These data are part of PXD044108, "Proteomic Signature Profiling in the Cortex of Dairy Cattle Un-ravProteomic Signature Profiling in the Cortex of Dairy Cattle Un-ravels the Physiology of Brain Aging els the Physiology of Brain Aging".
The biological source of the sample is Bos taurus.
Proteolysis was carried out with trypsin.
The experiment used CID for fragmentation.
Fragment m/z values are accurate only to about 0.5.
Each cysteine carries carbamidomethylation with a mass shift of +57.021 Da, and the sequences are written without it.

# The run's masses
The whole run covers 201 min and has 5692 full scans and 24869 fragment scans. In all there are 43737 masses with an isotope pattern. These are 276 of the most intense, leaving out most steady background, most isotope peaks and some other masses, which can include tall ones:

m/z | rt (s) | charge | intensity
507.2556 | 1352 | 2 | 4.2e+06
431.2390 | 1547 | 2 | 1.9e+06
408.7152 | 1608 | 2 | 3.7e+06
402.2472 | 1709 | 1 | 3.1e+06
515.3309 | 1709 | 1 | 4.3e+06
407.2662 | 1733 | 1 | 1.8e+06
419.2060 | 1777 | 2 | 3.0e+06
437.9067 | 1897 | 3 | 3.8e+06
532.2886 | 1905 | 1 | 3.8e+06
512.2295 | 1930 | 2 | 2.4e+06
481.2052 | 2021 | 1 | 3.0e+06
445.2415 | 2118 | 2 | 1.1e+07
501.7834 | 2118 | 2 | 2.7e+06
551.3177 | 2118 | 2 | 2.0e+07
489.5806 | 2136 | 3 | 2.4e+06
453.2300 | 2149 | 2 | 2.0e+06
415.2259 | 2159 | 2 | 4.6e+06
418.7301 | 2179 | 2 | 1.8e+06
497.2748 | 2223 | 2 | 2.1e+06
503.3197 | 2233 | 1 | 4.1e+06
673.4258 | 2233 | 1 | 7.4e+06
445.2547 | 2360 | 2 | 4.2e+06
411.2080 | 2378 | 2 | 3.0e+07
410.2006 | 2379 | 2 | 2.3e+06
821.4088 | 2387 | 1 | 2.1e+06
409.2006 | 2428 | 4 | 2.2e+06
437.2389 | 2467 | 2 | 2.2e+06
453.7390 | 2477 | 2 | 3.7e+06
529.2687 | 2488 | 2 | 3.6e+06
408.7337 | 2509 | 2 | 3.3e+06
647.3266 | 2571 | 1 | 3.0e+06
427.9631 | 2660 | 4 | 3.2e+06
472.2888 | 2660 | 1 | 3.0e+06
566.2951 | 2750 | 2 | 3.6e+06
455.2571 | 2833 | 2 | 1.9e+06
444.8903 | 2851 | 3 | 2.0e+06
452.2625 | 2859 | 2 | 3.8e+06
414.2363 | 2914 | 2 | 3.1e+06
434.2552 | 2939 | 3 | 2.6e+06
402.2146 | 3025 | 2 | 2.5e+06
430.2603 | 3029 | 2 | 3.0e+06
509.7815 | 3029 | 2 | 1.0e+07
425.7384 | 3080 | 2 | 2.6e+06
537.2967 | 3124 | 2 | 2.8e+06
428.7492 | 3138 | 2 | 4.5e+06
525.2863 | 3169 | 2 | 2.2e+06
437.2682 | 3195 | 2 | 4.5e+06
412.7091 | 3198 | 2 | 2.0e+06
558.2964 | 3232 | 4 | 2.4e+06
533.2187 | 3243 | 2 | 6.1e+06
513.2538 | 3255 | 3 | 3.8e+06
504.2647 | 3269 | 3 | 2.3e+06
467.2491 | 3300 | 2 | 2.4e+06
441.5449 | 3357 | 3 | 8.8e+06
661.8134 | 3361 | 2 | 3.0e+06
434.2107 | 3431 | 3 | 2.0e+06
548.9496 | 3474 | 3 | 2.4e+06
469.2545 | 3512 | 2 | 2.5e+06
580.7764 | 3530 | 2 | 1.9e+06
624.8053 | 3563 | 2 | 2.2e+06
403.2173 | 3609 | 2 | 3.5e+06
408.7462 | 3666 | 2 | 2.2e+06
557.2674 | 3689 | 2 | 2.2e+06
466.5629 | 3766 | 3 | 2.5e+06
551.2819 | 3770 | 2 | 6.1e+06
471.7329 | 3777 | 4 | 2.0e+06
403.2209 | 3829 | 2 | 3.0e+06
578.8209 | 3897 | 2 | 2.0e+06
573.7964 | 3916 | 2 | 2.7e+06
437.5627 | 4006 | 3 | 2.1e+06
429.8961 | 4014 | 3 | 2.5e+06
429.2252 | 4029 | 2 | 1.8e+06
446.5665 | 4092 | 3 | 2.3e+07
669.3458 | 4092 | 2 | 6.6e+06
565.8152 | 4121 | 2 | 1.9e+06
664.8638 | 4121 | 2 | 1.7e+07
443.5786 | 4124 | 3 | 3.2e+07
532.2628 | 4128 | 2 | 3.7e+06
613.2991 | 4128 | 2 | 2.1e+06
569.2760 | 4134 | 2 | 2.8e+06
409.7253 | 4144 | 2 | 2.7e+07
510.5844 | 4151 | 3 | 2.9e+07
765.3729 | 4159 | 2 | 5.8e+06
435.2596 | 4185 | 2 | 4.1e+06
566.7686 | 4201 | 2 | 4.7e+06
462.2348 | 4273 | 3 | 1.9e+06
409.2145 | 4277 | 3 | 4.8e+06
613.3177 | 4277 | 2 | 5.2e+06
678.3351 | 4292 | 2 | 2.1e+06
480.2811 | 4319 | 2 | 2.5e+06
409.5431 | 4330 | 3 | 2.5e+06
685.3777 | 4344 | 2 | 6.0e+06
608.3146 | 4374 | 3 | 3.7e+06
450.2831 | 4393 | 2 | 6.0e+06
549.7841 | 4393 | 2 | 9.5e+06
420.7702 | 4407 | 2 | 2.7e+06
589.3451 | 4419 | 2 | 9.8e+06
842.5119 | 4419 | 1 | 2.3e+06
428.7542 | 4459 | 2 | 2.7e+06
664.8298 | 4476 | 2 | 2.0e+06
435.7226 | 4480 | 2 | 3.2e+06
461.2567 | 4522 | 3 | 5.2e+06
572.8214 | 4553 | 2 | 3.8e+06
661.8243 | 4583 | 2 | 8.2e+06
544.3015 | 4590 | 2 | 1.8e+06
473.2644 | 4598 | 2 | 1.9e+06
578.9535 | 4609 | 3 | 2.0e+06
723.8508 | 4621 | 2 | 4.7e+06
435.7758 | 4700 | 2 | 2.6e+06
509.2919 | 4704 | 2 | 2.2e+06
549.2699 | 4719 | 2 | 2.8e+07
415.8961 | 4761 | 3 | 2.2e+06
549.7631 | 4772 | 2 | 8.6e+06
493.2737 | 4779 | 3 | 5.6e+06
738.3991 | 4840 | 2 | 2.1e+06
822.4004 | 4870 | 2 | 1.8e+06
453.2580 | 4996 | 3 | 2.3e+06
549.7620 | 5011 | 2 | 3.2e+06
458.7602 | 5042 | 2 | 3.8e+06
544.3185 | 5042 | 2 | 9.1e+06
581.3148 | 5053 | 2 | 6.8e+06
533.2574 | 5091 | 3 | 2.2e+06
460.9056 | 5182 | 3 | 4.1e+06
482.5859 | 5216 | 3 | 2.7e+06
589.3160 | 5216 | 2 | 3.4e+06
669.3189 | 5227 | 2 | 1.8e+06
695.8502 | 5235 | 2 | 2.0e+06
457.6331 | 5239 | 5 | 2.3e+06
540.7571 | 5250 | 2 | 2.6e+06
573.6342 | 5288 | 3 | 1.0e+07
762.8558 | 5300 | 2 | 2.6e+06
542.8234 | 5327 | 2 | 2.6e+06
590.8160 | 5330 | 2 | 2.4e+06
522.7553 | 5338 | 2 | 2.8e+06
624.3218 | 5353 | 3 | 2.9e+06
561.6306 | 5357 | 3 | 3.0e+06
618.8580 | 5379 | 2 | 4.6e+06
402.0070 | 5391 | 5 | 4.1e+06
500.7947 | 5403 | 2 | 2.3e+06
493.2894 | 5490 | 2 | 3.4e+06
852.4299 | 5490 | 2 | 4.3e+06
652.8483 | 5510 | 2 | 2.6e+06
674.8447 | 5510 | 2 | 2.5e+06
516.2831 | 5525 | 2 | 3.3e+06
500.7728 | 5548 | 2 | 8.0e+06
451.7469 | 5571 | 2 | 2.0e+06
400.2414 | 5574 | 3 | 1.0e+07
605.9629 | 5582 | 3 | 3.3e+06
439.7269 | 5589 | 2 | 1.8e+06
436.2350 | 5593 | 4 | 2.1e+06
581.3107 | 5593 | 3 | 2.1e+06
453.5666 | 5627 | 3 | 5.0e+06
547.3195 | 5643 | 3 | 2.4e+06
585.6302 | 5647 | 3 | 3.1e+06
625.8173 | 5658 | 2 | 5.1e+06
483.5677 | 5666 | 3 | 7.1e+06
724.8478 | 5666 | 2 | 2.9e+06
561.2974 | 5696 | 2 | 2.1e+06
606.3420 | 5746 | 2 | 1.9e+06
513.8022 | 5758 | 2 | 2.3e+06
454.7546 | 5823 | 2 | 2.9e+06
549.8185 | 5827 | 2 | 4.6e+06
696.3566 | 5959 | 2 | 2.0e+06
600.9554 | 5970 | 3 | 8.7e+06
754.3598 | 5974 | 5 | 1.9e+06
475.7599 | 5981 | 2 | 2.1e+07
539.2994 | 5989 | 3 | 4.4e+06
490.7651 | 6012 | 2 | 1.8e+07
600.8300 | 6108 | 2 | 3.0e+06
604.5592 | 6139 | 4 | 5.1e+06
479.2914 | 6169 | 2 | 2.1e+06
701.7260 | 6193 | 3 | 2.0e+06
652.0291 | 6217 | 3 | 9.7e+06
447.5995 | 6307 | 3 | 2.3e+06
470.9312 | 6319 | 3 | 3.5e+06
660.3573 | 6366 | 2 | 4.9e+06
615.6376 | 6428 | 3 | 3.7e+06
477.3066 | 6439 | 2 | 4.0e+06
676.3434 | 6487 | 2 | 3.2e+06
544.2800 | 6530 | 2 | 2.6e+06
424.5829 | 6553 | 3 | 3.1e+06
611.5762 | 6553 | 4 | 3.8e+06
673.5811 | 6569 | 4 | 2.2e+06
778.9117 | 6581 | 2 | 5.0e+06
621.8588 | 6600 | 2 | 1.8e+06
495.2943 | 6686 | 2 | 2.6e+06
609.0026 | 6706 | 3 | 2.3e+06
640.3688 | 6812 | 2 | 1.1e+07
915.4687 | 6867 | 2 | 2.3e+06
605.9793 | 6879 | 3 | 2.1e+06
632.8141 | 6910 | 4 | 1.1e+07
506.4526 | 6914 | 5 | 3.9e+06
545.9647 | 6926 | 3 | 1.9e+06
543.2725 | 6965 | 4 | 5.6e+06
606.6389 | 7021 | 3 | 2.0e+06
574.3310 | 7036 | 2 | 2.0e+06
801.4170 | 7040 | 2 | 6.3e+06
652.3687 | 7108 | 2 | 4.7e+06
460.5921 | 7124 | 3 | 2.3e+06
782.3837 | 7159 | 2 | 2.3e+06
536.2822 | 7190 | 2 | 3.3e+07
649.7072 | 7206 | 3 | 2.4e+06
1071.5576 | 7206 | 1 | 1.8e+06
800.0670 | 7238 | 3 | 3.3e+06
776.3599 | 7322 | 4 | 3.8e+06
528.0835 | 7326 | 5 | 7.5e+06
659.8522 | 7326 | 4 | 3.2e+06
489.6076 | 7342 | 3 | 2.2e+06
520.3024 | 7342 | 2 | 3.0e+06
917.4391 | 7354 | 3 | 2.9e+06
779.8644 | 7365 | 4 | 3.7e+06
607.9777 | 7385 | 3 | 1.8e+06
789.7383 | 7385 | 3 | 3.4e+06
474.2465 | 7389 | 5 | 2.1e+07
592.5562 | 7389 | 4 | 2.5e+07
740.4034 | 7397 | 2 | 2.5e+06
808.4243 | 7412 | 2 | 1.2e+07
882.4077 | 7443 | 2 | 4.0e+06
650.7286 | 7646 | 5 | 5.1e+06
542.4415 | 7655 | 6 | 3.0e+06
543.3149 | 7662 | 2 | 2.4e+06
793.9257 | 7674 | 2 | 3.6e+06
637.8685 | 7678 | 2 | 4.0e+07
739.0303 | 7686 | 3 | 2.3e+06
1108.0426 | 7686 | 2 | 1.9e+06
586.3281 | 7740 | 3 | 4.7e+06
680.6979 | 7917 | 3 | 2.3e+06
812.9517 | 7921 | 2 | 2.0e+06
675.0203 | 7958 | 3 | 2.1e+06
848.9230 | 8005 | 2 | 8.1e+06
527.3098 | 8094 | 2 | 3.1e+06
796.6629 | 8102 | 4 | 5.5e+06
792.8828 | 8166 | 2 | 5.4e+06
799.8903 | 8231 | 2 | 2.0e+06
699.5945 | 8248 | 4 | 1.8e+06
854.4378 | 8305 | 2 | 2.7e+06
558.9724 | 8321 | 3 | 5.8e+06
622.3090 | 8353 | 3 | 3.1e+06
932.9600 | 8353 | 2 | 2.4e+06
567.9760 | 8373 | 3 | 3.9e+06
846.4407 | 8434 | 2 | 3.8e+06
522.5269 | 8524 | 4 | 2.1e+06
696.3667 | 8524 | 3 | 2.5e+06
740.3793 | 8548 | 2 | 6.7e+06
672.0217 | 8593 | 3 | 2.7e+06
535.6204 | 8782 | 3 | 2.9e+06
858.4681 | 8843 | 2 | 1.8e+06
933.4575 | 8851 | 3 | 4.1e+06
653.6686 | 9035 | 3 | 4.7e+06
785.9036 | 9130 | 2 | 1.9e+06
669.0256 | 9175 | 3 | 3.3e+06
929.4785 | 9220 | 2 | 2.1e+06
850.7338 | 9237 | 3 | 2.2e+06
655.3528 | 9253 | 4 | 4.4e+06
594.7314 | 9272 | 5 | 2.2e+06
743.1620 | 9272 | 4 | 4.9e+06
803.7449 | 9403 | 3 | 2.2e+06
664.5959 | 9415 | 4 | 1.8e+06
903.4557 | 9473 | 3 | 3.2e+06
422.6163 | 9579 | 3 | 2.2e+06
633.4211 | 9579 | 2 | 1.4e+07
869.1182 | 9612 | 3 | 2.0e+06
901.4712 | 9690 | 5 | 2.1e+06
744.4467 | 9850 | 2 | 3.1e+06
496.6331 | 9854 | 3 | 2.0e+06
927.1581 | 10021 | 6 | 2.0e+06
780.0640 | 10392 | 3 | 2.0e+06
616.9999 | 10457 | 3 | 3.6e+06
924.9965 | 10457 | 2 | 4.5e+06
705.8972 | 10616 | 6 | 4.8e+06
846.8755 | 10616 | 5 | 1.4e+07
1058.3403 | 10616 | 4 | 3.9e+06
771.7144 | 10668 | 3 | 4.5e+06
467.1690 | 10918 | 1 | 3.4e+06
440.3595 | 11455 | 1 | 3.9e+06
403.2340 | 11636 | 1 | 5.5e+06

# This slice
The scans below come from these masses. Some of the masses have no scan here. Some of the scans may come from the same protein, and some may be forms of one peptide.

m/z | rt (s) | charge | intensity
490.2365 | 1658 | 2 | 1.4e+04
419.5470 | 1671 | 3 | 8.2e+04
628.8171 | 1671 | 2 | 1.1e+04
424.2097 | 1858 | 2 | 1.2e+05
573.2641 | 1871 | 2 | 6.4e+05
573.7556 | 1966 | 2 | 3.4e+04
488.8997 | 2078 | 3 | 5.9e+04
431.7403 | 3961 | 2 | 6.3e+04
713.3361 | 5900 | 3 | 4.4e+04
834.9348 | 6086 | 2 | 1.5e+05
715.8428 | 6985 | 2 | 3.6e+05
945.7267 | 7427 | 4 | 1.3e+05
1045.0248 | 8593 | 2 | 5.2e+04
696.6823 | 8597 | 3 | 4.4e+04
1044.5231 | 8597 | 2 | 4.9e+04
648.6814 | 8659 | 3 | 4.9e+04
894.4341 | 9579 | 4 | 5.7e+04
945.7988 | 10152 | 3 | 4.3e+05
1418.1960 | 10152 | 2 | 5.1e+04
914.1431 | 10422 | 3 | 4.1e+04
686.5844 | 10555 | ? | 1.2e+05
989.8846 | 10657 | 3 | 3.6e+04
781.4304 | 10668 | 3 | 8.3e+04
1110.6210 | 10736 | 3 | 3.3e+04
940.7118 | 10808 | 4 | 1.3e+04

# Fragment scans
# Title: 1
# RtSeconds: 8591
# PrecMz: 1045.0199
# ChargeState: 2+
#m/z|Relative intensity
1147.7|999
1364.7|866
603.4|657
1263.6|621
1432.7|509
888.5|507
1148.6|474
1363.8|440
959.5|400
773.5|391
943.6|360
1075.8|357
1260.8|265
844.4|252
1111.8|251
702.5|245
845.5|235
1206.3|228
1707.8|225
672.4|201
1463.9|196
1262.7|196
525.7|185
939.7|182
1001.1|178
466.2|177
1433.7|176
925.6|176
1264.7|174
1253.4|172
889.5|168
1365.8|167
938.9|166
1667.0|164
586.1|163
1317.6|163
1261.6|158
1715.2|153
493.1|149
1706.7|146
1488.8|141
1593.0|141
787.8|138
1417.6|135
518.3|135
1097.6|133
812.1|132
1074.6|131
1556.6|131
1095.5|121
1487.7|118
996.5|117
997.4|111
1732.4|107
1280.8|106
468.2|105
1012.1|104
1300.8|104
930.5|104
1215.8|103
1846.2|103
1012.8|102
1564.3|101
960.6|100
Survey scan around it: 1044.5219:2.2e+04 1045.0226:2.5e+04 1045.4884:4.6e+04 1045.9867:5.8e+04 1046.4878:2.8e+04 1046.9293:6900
Peptide call: unassigned

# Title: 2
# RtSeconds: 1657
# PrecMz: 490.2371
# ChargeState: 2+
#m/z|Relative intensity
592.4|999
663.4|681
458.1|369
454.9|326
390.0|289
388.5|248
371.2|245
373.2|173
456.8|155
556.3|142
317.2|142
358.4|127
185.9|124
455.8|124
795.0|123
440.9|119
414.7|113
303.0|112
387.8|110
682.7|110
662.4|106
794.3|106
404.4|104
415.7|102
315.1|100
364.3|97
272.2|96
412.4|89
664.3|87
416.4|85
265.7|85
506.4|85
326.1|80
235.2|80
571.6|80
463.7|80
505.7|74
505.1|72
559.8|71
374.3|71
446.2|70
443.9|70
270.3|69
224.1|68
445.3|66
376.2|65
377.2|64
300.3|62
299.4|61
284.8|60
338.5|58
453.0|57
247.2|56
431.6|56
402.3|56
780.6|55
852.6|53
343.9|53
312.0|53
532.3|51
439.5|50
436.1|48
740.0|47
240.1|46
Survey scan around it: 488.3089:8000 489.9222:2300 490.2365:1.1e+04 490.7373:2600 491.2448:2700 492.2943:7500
Peptide call: ANMASTTQR (confidence 99%)
From: Centrin-2 (CETN2, Q2TBN3)
Ions assigned: 592.4 (y_5), 663.4 (y_6), 454.9 (y_8++), 371.2 (b_4-NH3), 317.2 (b_3), 303.0 (y_2), 794.3 (y_7), 404.4 (y_3), 664.3 (y_6 isotope), 300.3 (b_3-NH3), 299.4 (b_3-H2O)

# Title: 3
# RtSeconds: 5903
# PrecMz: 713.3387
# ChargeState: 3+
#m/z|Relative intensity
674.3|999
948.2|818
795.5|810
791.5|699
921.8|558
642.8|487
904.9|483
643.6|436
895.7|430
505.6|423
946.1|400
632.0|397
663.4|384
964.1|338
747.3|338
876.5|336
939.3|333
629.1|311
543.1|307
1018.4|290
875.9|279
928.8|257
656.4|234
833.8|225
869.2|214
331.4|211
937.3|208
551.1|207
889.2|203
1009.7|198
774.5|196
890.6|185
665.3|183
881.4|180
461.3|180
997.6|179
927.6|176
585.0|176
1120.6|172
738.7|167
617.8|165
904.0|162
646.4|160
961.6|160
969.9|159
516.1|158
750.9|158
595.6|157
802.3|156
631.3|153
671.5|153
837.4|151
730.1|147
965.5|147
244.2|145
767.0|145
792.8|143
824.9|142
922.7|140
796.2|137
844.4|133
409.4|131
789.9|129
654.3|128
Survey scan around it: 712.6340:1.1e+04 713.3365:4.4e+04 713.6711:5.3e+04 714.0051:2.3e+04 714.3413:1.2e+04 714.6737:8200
Peptide call: SCLKEEEPFNIQNSMSPK (confidence 99%)
From: Chondroitin sulfate proteoglycan 5 (CSPG5, Q0VCM1)
Ions assigned: 674.3 (b_11++), 948.2 (b_16++), 795.5 (b_13++), 791.5 (y_7), 904.9 (b_15++), 946.1 (y_16++), 632.0 (y_11++), 663.4 (y_6), 747.3 (b_6), 876.5 (b_7), 1018.4 (y_9), 331.4 (y_3), 461.3 (a_4), 1120.6 (b_9), 738.7 (b_12++), 617.8 (b_10++), 646.4 (y_6-NH3), 244.2 (y_2)

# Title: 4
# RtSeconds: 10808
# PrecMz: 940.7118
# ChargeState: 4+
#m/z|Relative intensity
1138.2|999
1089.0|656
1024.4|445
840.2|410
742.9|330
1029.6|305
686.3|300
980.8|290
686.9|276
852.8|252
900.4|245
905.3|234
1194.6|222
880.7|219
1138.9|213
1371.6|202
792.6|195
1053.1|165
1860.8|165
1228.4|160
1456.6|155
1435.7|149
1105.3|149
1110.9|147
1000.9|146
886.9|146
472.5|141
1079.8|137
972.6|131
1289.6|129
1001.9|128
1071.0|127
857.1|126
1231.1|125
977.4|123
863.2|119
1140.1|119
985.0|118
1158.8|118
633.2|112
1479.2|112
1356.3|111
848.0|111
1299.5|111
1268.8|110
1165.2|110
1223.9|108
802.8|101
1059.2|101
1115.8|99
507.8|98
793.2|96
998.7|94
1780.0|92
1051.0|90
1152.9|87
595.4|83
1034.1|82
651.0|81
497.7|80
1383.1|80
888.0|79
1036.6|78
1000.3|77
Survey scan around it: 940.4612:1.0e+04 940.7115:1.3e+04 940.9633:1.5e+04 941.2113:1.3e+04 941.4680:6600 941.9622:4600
Peptide call: TGPAASTLSDGAAAEALVESSEVAVIGFFKDMESDSAK selected as M+1 (confidence 60%); anything else (confidence 40%)
From: Protein disulfide-isomerase (P4HB, P05307), if the peptide is right
Ions assigned: 1138.2 (y_21++), 1024.4 (y_19++), 742.9 (b_17++), 1029.6 (b_12), 686.3 (b_16++), 900.4 (b_20++), 1194.6 (y_22++), 1371.6 (b_16), 792.6 (b_18++), 1228.4 (b_27++), 1456.6 (y_13-H2O or a_17), 857.1 (b_19++), 848.0 (b_19-H2O++), 651.0 (b_15++), 1000.3 (b_22-NH3++)

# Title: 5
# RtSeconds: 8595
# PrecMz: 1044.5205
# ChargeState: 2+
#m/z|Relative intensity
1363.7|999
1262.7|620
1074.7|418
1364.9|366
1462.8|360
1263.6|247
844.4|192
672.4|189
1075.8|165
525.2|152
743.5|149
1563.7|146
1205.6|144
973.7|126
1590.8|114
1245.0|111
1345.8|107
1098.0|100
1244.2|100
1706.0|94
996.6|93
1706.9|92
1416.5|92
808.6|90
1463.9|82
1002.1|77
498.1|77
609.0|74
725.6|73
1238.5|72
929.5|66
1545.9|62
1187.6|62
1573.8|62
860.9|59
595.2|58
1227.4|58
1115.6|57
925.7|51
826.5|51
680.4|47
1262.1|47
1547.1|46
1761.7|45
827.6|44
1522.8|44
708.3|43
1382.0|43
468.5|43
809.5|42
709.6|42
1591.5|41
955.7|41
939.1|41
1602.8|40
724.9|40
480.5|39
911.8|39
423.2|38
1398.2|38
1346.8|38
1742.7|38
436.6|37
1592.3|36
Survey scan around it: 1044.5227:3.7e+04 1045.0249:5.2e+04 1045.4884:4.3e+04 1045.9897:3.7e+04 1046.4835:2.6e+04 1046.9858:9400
Peptide call: IVGLDQVTGMTETAFGSAYK (confidence 99%)
From: Myosin-10 (MYH10, Q27991)
Ions assigned: 1363.7 (y_13), 1262.7 (y_12), 1074.7 (y_10), 1364.9 (y_13 isotope), 1462.8 (y_14), 1263.6 (y_12 isotope), 844.4 (y_8), 672.4 (y_6), 1075.8 (y_10 isotope), 525.2 (y_5), 743.5 (y_7), 1563.7 (b_15), 1205.6 (y_11), 973.7 (y_9), 1590.8 (y_15), 1245.0 (b_12), 1345.8 (b_13), 1706.0 (y_16), 996.6 (b_10-H2O), 1706.9 (y_16 isotope), 1416.5 (b_14), 808.6 (b_8-H2O), 1463.9 (y_14 isotope), 1545.9 (b_15-H2O), 1187.6 (y_11-H2O), 1573.8 (y_15-NH3), 1115.6 (b_11), 1547.1 (b_15-H2O isotope), 708.3 (b_7-NH3), 468.5 (y_4), 1602.8 (b_16-H2O), 480.5 (b_5-H2O)

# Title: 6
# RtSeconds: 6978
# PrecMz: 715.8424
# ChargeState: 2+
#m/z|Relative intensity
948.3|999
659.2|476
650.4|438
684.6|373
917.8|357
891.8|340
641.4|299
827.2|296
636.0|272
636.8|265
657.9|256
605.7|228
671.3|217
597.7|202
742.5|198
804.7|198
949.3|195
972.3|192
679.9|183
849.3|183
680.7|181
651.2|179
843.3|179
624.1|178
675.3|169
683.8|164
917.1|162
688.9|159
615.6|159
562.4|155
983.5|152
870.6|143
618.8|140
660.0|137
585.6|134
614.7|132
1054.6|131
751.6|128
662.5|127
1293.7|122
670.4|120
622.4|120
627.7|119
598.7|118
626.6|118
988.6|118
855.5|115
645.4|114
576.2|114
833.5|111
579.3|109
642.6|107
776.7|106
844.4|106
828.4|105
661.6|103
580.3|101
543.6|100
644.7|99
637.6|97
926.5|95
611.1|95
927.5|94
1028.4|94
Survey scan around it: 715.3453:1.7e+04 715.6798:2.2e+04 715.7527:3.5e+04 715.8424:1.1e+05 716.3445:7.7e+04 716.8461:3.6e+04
Peptide call: not identified

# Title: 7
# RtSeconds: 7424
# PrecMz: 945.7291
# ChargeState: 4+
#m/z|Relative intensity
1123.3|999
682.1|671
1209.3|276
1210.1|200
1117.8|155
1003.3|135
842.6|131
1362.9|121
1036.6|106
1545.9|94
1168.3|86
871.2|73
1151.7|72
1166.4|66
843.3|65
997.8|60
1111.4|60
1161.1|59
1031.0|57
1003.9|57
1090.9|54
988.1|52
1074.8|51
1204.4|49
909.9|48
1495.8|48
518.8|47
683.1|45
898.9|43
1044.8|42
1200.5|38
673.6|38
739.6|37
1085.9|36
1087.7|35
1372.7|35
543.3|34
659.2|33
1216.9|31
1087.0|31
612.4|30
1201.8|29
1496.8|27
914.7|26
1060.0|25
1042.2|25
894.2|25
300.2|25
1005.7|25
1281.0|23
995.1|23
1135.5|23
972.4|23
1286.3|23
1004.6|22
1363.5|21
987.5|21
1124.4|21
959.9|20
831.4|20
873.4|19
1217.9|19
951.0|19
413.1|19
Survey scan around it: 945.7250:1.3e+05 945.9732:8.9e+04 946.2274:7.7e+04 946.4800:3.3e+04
Peptide call: VAEIPFNSTNKYQLSIHETEDPNDNRYLLVMK selected as M+1 (confidence 65%); VAEIPFNSTNKYQLSIHETEDPN[Deamidated]DNRYLLVMK (confidence 10%); anything else (confidence 25%)
From: Sodium/potassium-transporting ATPase subunit alpha (ATP1A3, A0A3Q1N346), if the peptide is right
Ions assigned for the first candidate: 1123.3 (y_28+++), 682.1 (y_11++), 1209.3 (b_21++), 1362.9 (y_11), 1036.6 (y_8 or b_18++), 1168.3 (b_30+++), 518.8 (y_8++), 739.6 (y_12++), 1201.8 (b_11), 300.2 (b_3), 987.5 (y_16++)

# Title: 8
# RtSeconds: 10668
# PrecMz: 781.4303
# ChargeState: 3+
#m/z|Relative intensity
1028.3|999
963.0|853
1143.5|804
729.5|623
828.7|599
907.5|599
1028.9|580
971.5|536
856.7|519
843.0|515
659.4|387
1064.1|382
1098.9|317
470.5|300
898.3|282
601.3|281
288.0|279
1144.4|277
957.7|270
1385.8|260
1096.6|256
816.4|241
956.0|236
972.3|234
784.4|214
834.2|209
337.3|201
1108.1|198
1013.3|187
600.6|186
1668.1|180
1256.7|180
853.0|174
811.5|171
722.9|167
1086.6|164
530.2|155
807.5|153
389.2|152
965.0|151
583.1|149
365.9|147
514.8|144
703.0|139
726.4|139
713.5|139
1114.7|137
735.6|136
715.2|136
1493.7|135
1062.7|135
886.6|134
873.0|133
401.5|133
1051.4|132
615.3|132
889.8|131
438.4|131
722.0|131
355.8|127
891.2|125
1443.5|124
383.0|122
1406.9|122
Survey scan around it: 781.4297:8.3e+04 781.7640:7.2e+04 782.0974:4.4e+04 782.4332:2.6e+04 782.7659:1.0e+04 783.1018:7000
Peptide call: [Acetyl]-SSALEELQKDLEEVKVLLEK (confidence 99%)
From: Calcyclin-binding protein (CACYBP, Q3T168)
Ions assigned: 1028.3 (y_17++), 1143.5 (b_10), 729.5 (y_6), 828.7 (y_7), 907.5 (y_15++), 971.5 (y_16++), 659.4 (b_6), 1098.9 (b_19++), 898.3 (y_15-H2O++), 601.3 (y_5), 288.0 (b_3), 1144.4 (b_10 isotope), 957.7 (y_8), 1385.8 (b_12), 600.6 (y_10++), 1256.7 (b_11), 1086.6 (y_9), 530.2 (b_5), 807.5 (b_14++), 389.2 (y_3), 514.8 (b_9++), 722.0 (y_12++)

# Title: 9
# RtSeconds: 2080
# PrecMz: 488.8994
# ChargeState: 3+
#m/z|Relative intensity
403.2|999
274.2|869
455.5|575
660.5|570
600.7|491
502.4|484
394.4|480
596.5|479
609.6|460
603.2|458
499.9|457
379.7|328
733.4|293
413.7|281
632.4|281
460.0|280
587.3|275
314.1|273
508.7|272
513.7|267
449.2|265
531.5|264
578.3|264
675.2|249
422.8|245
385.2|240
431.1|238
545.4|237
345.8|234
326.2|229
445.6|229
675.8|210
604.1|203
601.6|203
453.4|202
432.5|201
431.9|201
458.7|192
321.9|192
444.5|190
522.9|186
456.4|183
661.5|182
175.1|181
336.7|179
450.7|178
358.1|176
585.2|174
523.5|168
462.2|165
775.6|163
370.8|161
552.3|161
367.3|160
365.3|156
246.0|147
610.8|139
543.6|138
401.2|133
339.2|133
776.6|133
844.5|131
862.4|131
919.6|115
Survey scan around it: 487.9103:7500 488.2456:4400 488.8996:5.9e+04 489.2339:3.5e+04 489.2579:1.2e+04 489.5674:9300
Peptide call: HSHSPGSDGTVEVR (confidence 99%)
From: Immunoglobulin superfamily member 21 (IGSF21, F1MIH0)
Ions assigned: 403.2 (y_3), 274.2 (y_2), 660.5 (y_6), 502.4 (y_4), 596.5 (b_12++), 603.2 (b_6), 508.7 (y_10++), 449.2 (b_4), 422.8 (b_9-H2O++ or y_8-H2O++), 431.1 (b_4-H2O or b_13+++), 345.8 (b_7++), 604.1 (b_6 isotope), 522.9 (b_11-H2O++), 661.5 (y_6 isotope), 175.1 (y_1), 585.2 (b_6-H2O), 552.3 (y_11++), 862.4 (b_9 or y_8)

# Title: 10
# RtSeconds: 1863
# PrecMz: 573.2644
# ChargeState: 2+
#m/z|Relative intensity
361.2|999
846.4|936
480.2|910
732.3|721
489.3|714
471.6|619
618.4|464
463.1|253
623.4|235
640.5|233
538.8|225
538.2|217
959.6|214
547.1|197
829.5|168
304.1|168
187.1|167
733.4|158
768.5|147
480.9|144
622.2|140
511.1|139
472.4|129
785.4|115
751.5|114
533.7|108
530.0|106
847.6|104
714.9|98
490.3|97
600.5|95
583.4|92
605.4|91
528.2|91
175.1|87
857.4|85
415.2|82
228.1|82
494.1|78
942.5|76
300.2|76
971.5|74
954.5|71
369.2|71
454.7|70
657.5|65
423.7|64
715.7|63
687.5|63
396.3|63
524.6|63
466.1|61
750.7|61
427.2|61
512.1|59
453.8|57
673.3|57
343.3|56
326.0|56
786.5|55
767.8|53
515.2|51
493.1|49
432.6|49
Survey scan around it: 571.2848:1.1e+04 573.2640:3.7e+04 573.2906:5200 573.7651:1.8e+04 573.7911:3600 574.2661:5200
Peptide call: GELNNEQGER (confidence 99%)
From: Sodium/potassium-transporting ATPase subunit beta (ATP1B1, G3MWR4)
Ions assigned: 361.2 (y_3), 846.4 (y_7), 480.2 (y_8++), 732.3 (y_6), 489.3 (y_4), 618.4 (y_5), 959.6 (y_8), 304.1 (y_2), 187.1 (b_2), 733.4 (y_6 isotope), 785.4 (b_7), 490.3 (y_4 isotope), 528.2 (b_5), 175.1 (y_1), 942.5 (y_8-NH3), 300.2 (b_3), 971.5 (b_9), 954.5 (b_9-NH3), 423.7 (y_7++), 396.3 (b_4-H2O), 786.5 (b_7 isotope)

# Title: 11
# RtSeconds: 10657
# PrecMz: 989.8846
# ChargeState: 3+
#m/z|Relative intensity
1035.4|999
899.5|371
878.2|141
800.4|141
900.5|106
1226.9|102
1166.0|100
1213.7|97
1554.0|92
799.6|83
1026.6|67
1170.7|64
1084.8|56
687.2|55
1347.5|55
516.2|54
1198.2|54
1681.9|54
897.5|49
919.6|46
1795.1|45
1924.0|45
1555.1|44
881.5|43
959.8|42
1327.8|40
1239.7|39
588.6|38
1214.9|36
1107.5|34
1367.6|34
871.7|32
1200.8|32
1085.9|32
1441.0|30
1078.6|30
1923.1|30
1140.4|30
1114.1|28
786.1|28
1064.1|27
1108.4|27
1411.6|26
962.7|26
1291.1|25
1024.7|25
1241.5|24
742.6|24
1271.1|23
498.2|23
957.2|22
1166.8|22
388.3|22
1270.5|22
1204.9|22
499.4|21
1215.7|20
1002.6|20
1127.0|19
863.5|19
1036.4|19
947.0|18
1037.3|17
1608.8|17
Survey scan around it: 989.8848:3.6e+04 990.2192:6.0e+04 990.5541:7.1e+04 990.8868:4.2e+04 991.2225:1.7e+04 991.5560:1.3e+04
Peptide call: IVPVDIYVPGCPPTAEALLYGILQLQK (confidence 90%)
From: NADH dehydrogenase [ubiquinone] iron-sulfur protein 7, mitochondrial (NDUFS7, P42026)
Ions assigned: 1035.4 (y_19++), 899.5 (b_8), 878.2 (y_16++), 800.4 (b_7), 900.5 (b_8 isotope), 1226.9 (b_23++), 1166.0 (y_21++), 1213.7 (b_11 or y_22-H2O++), 799.6 (y_7), 1084.8 (y_20++), 1347.5 (b_25++), 516.2 (y_4), 962.7 (y_8), 742.6 (y_6), 498.2 (y_4-H2O), 388.3 (y_3)

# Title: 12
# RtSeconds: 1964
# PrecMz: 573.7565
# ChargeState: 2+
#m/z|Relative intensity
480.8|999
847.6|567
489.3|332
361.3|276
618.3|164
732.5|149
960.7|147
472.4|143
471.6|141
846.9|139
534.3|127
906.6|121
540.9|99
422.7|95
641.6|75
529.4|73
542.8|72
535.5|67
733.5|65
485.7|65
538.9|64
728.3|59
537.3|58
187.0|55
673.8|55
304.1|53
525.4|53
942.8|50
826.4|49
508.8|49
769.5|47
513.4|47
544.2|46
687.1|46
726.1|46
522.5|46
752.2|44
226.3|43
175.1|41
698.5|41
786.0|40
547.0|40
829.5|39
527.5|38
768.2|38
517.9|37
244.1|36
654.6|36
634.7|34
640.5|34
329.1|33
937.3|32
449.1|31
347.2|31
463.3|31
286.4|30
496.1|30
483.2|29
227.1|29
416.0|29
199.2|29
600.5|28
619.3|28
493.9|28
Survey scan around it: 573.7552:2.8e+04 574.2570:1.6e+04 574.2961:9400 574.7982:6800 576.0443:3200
Against scan 10, the neutral mass is about 0.98 Da heavier. Shared peaks include that scan's y_1, y_2, y_3, y_4, y_5 and y_6.
Peptide call: GELN[Deamidated]NEQGER (confidence 70%); GELNN[Deamidated]EQGER (confidence 25%)
From: Sodium/potassium-transporting ATPase subunit beta (ATP1B1, G3MWR4)
Ions assigned for the first candidate: 480.8 (y_8++), 847.6 (y_7), 489.3 (y_4), 361.3 (y_3), 618.3 (y_5), 732.5 (y_6), 960.7 (y_8), 529.4 (b_5), 733.5 (y_6 isotope), 304.1 (y_2), 826.4 (b_8-NH3), 769.5 (b_7-NH3), 175.1 (y_1), 829.5 (y_7-H2O), 619.3 (y_5 isotope)

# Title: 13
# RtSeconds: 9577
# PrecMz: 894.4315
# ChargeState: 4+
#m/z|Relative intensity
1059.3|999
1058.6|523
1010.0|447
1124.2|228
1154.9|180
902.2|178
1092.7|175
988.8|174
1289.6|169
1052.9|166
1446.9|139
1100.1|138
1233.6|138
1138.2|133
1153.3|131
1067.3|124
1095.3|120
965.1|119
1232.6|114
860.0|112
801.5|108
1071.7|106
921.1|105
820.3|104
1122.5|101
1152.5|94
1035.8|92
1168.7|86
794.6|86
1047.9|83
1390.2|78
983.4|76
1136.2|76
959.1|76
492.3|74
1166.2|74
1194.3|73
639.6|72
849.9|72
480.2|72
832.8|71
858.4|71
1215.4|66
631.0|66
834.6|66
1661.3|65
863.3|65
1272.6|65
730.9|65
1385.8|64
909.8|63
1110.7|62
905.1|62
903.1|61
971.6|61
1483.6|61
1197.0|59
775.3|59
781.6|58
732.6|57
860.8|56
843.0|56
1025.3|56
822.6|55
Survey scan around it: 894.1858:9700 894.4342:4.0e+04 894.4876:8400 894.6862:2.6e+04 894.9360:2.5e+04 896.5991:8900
Peptide call: IGETPLADSILCDGLTDAFHNYHMGITAENVAK selected as M+1 (confidence 55%); IGETPLADSILCDGLTDAFHN[Deamidated]YHMGITAENVAK (confidence 20%); anything else (confidence 25%)
From: Acetyl-CoA acetyltransferase 2 (ACAT2, Q17QI3), if the peptide is right
Ions assigned for the first candidate: 1058.6 (y_29+++), 1010.0 (y_18++), 902.2 (y_16++), 1092.7 (b_11-H2O or y_30+++), 988.8 (y_27+++), 1446.9 (y_26++), 1095.3 (y_20++), 965.1 (y_26+++), 1232.6 (y_22++), 860.0 (y_23+++), 1152.5 (y_21++ or y_11-H2O), 480.2 (b_5-H2O), 1385.8 (b_13), 1110.7 (b_11), 732.6 (y_7)

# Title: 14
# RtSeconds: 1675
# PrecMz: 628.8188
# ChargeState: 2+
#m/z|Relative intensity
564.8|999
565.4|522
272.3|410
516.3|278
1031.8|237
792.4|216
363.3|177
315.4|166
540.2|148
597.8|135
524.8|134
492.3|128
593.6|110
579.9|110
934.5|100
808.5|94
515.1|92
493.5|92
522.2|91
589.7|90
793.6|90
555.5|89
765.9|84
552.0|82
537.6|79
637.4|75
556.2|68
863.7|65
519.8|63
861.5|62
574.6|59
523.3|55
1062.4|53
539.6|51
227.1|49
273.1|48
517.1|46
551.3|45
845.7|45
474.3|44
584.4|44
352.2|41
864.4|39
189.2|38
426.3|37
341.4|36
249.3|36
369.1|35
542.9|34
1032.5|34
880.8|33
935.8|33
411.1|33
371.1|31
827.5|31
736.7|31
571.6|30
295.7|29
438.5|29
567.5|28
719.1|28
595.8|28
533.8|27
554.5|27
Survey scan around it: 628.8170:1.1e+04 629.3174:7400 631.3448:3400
Peptide call: AGPPAAGKDETSR (confidence 99%)
From: Chondroitin sulfate proteoglycan 5 (CSPG5, Q0VCM1)
Ions assigned: 564.8 (y_11++), 516.3 (y_10++), 792.4 (y_7), 363.3 (y_3), 492.3 (y_4), 593.6 (y_12++), 934.5 (y_9), 522.2 (b_7), 793.6 (y_7 isotope), 474.3 (y_4-H2O)

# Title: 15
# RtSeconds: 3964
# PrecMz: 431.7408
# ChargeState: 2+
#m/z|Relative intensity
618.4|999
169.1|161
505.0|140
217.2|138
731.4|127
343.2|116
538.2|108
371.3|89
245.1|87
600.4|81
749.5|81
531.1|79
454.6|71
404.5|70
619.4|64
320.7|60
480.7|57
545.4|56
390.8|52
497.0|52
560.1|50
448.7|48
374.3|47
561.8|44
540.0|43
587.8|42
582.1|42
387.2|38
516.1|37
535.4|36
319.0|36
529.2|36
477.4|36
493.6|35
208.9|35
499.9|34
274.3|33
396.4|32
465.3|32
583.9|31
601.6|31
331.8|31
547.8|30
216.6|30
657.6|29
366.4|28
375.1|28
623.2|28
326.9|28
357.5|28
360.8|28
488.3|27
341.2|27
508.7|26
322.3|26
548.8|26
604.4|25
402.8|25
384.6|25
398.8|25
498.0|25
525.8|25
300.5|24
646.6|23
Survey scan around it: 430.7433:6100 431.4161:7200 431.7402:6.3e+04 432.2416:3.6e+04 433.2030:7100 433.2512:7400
Peptide call: IMSSPLSK (confidence 40%); anything else (confidence 60%)
From: Large ribosomal subunit protein uL24 (RPL26, P61257), if the peptide is right
Ions assigned: 618.4 (y_6), 217.2 (a_2 or y_2-NH3), 731.4 (y_7-H2O), 245.1 (b_2), 600.4 (y_6-H2O), 749.5 (y_7), 619.4 (y_6 isotope)

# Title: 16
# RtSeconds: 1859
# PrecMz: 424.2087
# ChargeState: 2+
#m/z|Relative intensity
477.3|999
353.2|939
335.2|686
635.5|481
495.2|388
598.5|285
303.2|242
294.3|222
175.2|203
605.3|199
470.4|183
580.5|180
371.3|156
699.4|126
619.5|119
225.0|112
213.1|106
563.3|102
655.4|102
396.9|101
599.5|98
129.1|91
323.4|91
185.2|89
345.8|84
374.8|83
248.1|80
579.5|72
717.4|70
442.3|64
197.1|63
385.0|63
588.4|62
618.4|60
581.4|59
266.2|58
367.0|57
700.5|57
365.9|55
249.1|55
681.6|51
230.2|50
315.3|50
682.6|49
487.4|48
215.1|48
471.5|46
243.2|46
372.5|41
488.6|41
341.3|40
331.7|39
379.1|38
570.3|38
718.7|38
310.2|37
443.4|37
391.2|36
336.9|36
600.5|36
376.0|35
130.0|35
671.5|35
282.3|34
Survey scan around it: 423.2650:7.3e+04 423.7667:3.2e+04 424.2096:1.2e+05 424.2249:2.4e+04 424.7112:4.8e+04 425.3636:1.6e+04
Peptide call: ELQAACR (confidence 90%); KHSCSTK (confidence 5%)
Ions assigned for the first candidate: 477.3 (y_4), 353.2 (b_3-H2O), 335.2 (y_2), 495.2 (b_5-H2O), 303.2 (y_5++), 175.2 (y_1), 605.3 (y_5), 371.3 (b_3), 655.4 (b_6-H2O), 442.3 (b_4), 215.1 (a_2), 243.2 (b_2)

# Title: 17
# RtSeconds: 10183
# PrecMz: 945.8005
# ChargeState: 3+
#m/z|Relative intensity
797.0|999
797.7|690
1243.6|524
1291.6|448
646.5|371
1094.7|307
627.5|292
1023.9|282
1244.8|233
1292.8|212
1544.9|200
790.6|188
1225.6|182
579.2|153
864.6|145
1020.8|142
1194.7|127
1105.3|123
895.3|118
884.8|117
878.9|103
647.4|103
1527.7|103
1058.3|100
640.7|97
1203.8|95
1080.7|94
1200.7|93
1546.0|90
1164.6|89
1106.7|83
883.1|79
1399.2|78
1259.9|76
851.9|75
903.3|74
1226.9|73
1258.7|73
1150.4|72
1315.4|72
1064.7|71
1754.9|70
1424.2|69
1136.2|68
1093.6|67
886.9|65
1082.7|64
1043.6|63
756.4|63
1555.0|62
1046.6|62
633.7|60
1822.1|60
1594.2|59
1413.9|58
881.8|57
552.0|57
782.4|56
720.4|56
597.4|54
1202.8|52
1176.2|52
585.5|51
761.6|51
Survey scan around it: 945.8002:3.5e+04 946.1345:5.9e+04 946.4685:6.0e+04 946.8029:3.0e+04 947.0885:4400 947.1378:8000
Peptide call: VGSIEYFGLGGYPGFPLQYYPYYGK (confidence 90%)
From: Sodium/potassium-transporting ATPase subunit beta (ATP1B1, G3MWR4)
Ions assigned: 797.0 (y_13++), 1243.6 (b_12), 1291.6 (y_10), 646.5 (y_10++), 627.5 (y_5), 1023.9 (b_19++), 1244.8 (b_12 isotope), 1292.8 (y_10 isotope), 1544.9 (b_15), 790.6 (y_6), 1020.8 (y_18++), 1194.7 (y_9), 1105.3 (b_20++), 878.9 (y_14++), 1080.7 (b_11), 1546.0 (b_15 isotope), 1064.7 (y_8-NH3), 1754.9 (b_17)

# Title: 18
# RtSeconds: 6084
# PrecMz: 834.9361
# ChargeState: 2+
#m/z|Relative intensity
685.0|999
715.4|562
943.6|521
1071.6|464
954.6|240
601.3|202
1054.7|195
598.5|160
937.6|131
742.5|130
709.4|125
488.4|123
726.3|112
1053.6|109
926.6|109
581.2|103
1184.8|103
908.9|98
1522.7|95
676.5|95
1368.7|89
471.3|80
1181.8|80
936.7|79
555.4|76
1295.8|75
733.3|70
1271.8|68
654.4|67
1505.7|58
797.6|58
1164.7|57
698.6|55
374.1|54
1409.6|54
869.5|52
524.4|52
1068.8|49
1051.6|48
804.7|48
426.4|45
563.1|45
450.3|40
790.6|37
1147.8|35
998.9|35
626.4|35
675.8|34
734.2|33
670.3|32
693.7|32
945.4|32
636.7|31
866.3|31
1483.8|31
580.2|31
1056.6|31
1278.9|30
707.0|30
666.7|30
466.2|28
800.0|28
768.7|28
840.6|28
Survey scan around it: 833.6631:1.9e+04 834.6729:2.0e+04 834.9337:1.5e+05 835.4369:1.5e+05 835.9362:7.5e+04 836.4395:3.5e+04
Peptide call: ANDPSLQEVNLNNIK (confidence 99%)
From: Tropomodulin 2 (TMOD2, A0AAA9S6S8)
Ions assigned: 685.0 (y_12++), 715.4 (y_6), 943.6 (y_8), 1071.6 (y_9), 954.6 (b_9), 601.3 (y_5), 598.5 (b_6), 937.6 (b_9-NH3), 742.5 (y_13++), 709.4 (b_7-NH3), 488.4 (y_4), 726.3 (b_7), 1053.6 (y_9-H2O), 926.6 (y_8-NH3 or a_9), 581.2 (b_6-NH3), 1184.8 (y_10), 1522.7 (b_14), 1368.7 (y_12), 471.3 (y_4-NH3), 1181.8 (b_11), 1295.8 (b_12), 1271.8 (y_11), 1505.7 (b_14-NH3), 797.6 (y_7-NH3), 1164.7 (b_11-NH3), 374.1 (y_3), 1409.6 (b_13), 1051.6 (b_10-NH3), 1483.8 (y_13), 580.2 (b_6-H2O)

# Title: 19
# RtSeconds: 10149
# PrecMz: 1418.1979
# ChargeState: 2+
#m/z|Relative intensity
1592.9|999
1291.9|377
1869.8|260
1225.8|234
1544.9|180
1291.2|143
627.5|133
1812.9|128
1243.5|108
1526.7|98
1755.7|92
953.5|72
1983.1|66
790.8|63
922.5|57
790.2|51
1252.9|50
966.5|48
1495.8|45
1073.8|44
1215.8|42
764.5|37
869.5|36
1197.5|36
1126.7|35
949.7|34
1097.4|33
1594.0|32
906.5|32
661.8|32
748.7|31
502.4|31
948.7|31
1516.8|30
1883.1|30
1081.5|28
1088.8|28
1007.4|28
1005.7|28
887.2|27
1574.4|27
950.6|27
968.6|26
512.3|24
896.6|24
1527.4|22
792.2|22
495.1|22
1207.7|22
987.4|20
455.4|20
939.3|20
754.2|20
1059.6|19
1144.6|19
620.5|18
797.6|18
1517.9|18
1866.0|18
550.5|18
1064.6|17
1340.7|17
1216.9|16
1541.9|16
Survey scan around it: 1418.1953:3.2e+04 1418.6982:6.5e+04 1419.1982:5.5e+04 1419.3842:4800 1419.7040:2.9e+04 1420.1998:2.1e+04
Same neutral mass as scan 17, at another charge. Recurring here: that scan's b_12, b_15, y_5 and y_10.
Peptide call: VGSIEYFGLGGYPGFPLQYYPYYGK (confidence 90%)
From: Sodium/potassium-transporting ATPase subunit beta (ATP1B1, G3MWR4)
Ions assigned: 1592.9 (y_13), 1291.9 (y_10), 1869.8 (y_16), 1225.8 (b_12-H2O), 1544.9 (b_15), 627.5 (y_5), 1812.9 (y_15), 1243.5 (b_12), 1526.7 (b_15-H2O), 1755.7 (y_14), 953.5 (y_7), 1983.1 (y_17), 966.5 (b_9), 1495.8 (y_12), 1594.0 (y_13 isotope), 748.7 (y_12++), 948.7 (b_9-H2O), 1516.8 (a_15), 1883.1 (b_18), 1081.5 (y_8), 1005.7 (b_10-H2O), 512.3 (y_4-H2O), 1866.0 (b_18-NH3), 1340.7 (b_13)

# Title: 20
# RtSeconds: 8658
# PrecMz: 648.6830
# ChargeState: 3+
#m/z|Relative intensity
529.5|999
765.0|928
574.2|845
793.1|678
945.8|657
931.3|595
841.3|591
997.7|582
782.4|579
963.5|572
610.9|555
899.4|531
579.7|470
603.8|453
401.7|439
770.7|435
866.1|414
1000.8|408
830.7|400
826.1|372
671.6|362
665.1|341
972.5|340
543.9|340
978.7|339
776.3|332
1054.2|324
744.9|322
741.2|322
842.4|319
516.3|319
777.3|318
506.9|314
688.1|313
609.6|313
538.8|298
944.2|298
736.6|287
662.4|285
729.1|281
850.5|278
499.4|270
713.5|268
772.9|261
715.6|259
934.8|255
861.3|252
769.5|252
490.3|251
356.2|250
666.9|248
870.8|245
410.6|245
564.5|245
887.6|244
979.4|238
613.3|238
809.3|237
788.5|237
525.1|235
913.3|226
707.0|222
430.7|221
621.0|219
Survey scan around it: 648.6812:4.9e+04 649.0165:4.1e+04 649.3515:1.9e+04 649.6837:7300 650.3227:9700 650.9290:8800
Peptide call: unidentified

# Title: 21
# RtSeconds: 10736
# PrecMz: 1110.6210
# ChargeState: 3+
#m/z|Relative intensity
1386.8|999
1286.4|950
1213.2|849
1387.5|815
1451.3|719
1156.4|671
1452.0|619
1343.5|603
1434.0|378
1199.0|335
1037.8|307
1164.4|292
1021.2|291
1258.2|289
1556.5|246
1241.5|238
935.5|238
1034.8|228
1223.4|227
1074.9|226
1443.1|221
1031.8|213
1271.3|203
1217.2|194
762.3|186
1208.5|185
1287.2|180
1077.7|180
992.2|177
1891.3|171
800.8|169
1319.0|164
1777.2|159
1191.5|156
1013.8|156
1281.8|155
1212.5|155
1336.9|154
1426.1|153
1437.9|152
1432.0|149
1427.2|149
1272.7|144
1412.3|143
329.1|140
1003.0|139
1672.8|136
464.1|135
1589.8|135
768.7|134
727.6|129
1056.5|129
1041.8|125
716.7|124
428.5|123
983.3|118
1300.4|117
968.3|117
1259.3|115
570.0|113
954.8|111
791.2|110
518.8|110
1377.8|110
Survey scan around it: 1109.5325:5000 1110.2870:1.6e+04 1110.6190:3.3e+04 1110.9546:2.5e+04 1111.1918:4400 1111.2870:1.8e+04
Peptide call: SLNIESNFITGAGILALVEALKENDTLIEIK selected as M+1 (confidence 75%); SLNIESN[Deamidated]FITGAGILALVEALKENDTLIEIK (confidence 10%); anything else (confidence 15%)
From: Tropomodulin 2 (TMOD2, A0AAA9S6S8)
Ions assigned for the first candidate: 1386.8 (y_12 or y_26++), 1286.4 (y_24++), 1213.2 (y_23++), 1451.3 (y_27++), 1156.4 (y_22++), 1343.5 (y_25++), 1037.8 (y_29-H2O+++), 1056.5 (y_9-H2O), 1041.8 (y_19++), 716.7 (y_6), 1377.8 (y_26-H2O++)

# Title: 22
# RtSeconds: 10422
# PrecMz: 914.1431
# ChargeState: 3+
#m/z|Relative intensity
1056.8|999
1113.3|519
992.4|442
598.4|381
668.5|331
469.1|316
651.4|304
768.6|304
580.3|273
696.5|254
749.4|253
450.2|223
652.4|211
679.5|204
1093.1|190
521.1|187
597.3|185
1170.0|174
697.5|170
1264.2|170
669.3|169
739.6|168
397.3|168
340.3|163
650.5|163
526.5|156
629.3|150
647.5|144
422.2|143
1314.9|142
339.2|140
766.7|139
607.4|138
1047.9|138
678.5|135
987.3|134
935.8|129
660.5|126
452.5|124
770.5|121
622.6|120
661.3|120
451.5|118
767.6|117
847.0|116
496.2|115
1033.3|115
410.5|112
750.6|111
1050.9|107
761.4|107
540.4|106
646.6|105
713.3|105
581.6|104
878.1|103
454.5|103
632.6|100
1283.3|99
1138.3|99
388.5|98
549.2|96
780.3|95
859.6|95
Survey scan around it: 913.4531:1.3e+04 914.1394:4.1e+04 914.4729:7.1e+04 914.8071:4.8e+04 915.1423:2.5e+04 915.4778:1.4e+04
Peptide call: ITGMLLEIDNSELLHMLESPESLR (confidence 30%); anything else (confidence 70%)
From: Polyadenylate-binding protein 1 (PABPC1, P61286), if the peptide is right
Ions assigned: 1056.8 (y_18++), 1113.3 (y_19++), 992.4 (y_17++), 768.6 (y_13-H2O++), 1170.0 (y_20++), 629.3 (b_6), 935.8 (y_16++), 713.3 (y_12++), 878.1 (y_15++), 780.3 (y_20+++)

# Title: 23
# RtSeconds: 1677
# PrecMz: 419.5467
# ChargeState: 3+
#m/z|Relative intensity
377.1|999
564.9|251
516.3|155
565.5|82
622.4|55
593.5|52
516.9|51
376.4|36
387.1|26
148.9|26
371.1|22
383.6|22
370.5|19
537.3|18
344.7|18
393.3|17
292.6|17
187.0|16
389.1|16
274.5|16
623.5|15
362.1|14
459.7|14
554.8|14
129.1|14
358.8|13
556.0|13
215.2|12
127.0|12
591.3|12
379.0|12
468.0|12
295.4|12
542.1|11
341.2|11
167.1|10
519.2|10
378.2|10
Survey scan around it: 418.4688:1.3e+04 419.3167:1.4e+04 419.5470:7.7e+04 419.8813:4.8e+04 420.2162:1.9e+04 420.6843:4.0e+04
Same neutral mass as scan 14, at another charge and at about the same time. Recurring here: scan 14's y_10++, y_11++ and y_12++.
Peptide call: AGPPAAGKDETSR (confidence 99%)
From: Chondroitin sulfate proteoglycan 5 (CSPG5, Q0VCM1)
Ions assigned: 377.1 (y_11+++), 564.9 (y_11++), 516.3 (y_10++), 593.5 (y_12++), 383.6 (b_9++)

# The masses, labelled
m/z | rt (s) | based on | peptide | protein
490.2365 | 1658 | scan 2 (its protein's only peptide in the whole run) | ANMASTTQR | CETN2 (rests on one peptide)
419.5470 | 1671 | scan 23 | AGPPAAGKDETSR | CSPG5
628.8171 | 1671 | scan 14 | AGPPAAGKDETSR | CSPG5
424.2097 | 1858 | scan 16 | ELQAACR | -
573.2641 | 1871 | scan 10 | GELNNEQGER | ATP1B1
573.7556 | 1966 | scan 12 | GELN[Deamidated]NEQGER (site uncertain) | ATP1B1
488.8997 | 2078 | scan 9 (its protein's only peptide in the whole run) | HSHSPGSDGTVEVR | IGSF21 (rests on one peptide)
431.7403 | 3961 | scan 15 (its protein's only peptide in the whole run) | IMSSPLSK (only a guess) | RPL26, if the peptide is right (rests on one peptide)
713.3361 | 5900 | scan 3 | SCLKEEEPFNIQNSMSPK | CSPG5
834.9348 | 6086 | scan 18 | ANDPSLQEVNLNNIK | TMOD2
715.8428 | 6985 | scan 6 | unassigned | -
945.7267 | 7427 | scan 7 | VAEIPFNSTNKYQLSIHETEDPNDNRYLLVMK selected as M+1 (uncertain) | ATP1A3, if the peptide is right
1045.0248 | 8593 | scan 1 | unassigned | -
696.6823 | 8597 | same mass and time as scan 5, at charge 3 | IVGLDQVTGMTETAFGSAYK | MYH10
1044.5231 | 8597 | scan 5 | IVGLDQVTGMTETAFGSAYK | MYH10
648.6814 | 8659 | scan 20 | unassigned | -
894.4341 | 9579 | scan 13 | IGETPLADSILCDGLTDAFHNYHMGITAENVAK selected as M+1 (uncertain) | ACAT2, if the peptide is right
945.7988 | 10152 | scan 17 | VGSIEYFGLGGYPGFPLQYYPYYGK | ATP1B1
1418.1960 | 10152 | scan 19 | VGSIEYFGLGGYPGFPLQYYPYYGK | ATP1B1
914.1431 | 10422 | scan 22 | ITGMLLEIDNSELLHMLESPESLR (only a guess) | PABPC1, if the peptide is right
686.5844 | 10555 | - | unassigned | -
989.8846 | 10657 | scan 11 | IVPVDIYVPGCPPTAEALLYGILQLQK | NDUFS7
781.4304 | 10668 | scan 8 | [Acetyl]-SSALEELQKDLEEVKVLLEK | CACYBP
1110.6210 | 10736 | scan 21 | SLNIESNFITGAGILALVEALKENDTLIEIK selected as M+1 (uncertain) | TMOD2
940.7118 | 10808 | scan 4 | TGPAASTLSDGAAAEALVESSEVAVIGFFKDMESDSAK selected as M+1 (uncertain) | P4HB, if the peptide is right

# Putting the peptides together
- Scans 3, 14 and 23: 2 peptides of Chondroitin sulfate proteoglycan 5 (CSPG5, Q0VCM1). These scans cover residues 63-75 and 506-523 of its 544 residues.
- Scans 10, 12, 17 and 19: 2 peptides of Sodium/potassium-transporting ATPase subunit beta (ATP1B1, G3MWR4). These scans cover residues 137-146 and 224-248 of its 303 residues.
- Scans 18 and 21: 2 peptides of Tropomodulin 2 (TMOD2, A0AAA9S6S8). These scans cover residues 194-208 and 258-288 of its 359 residues.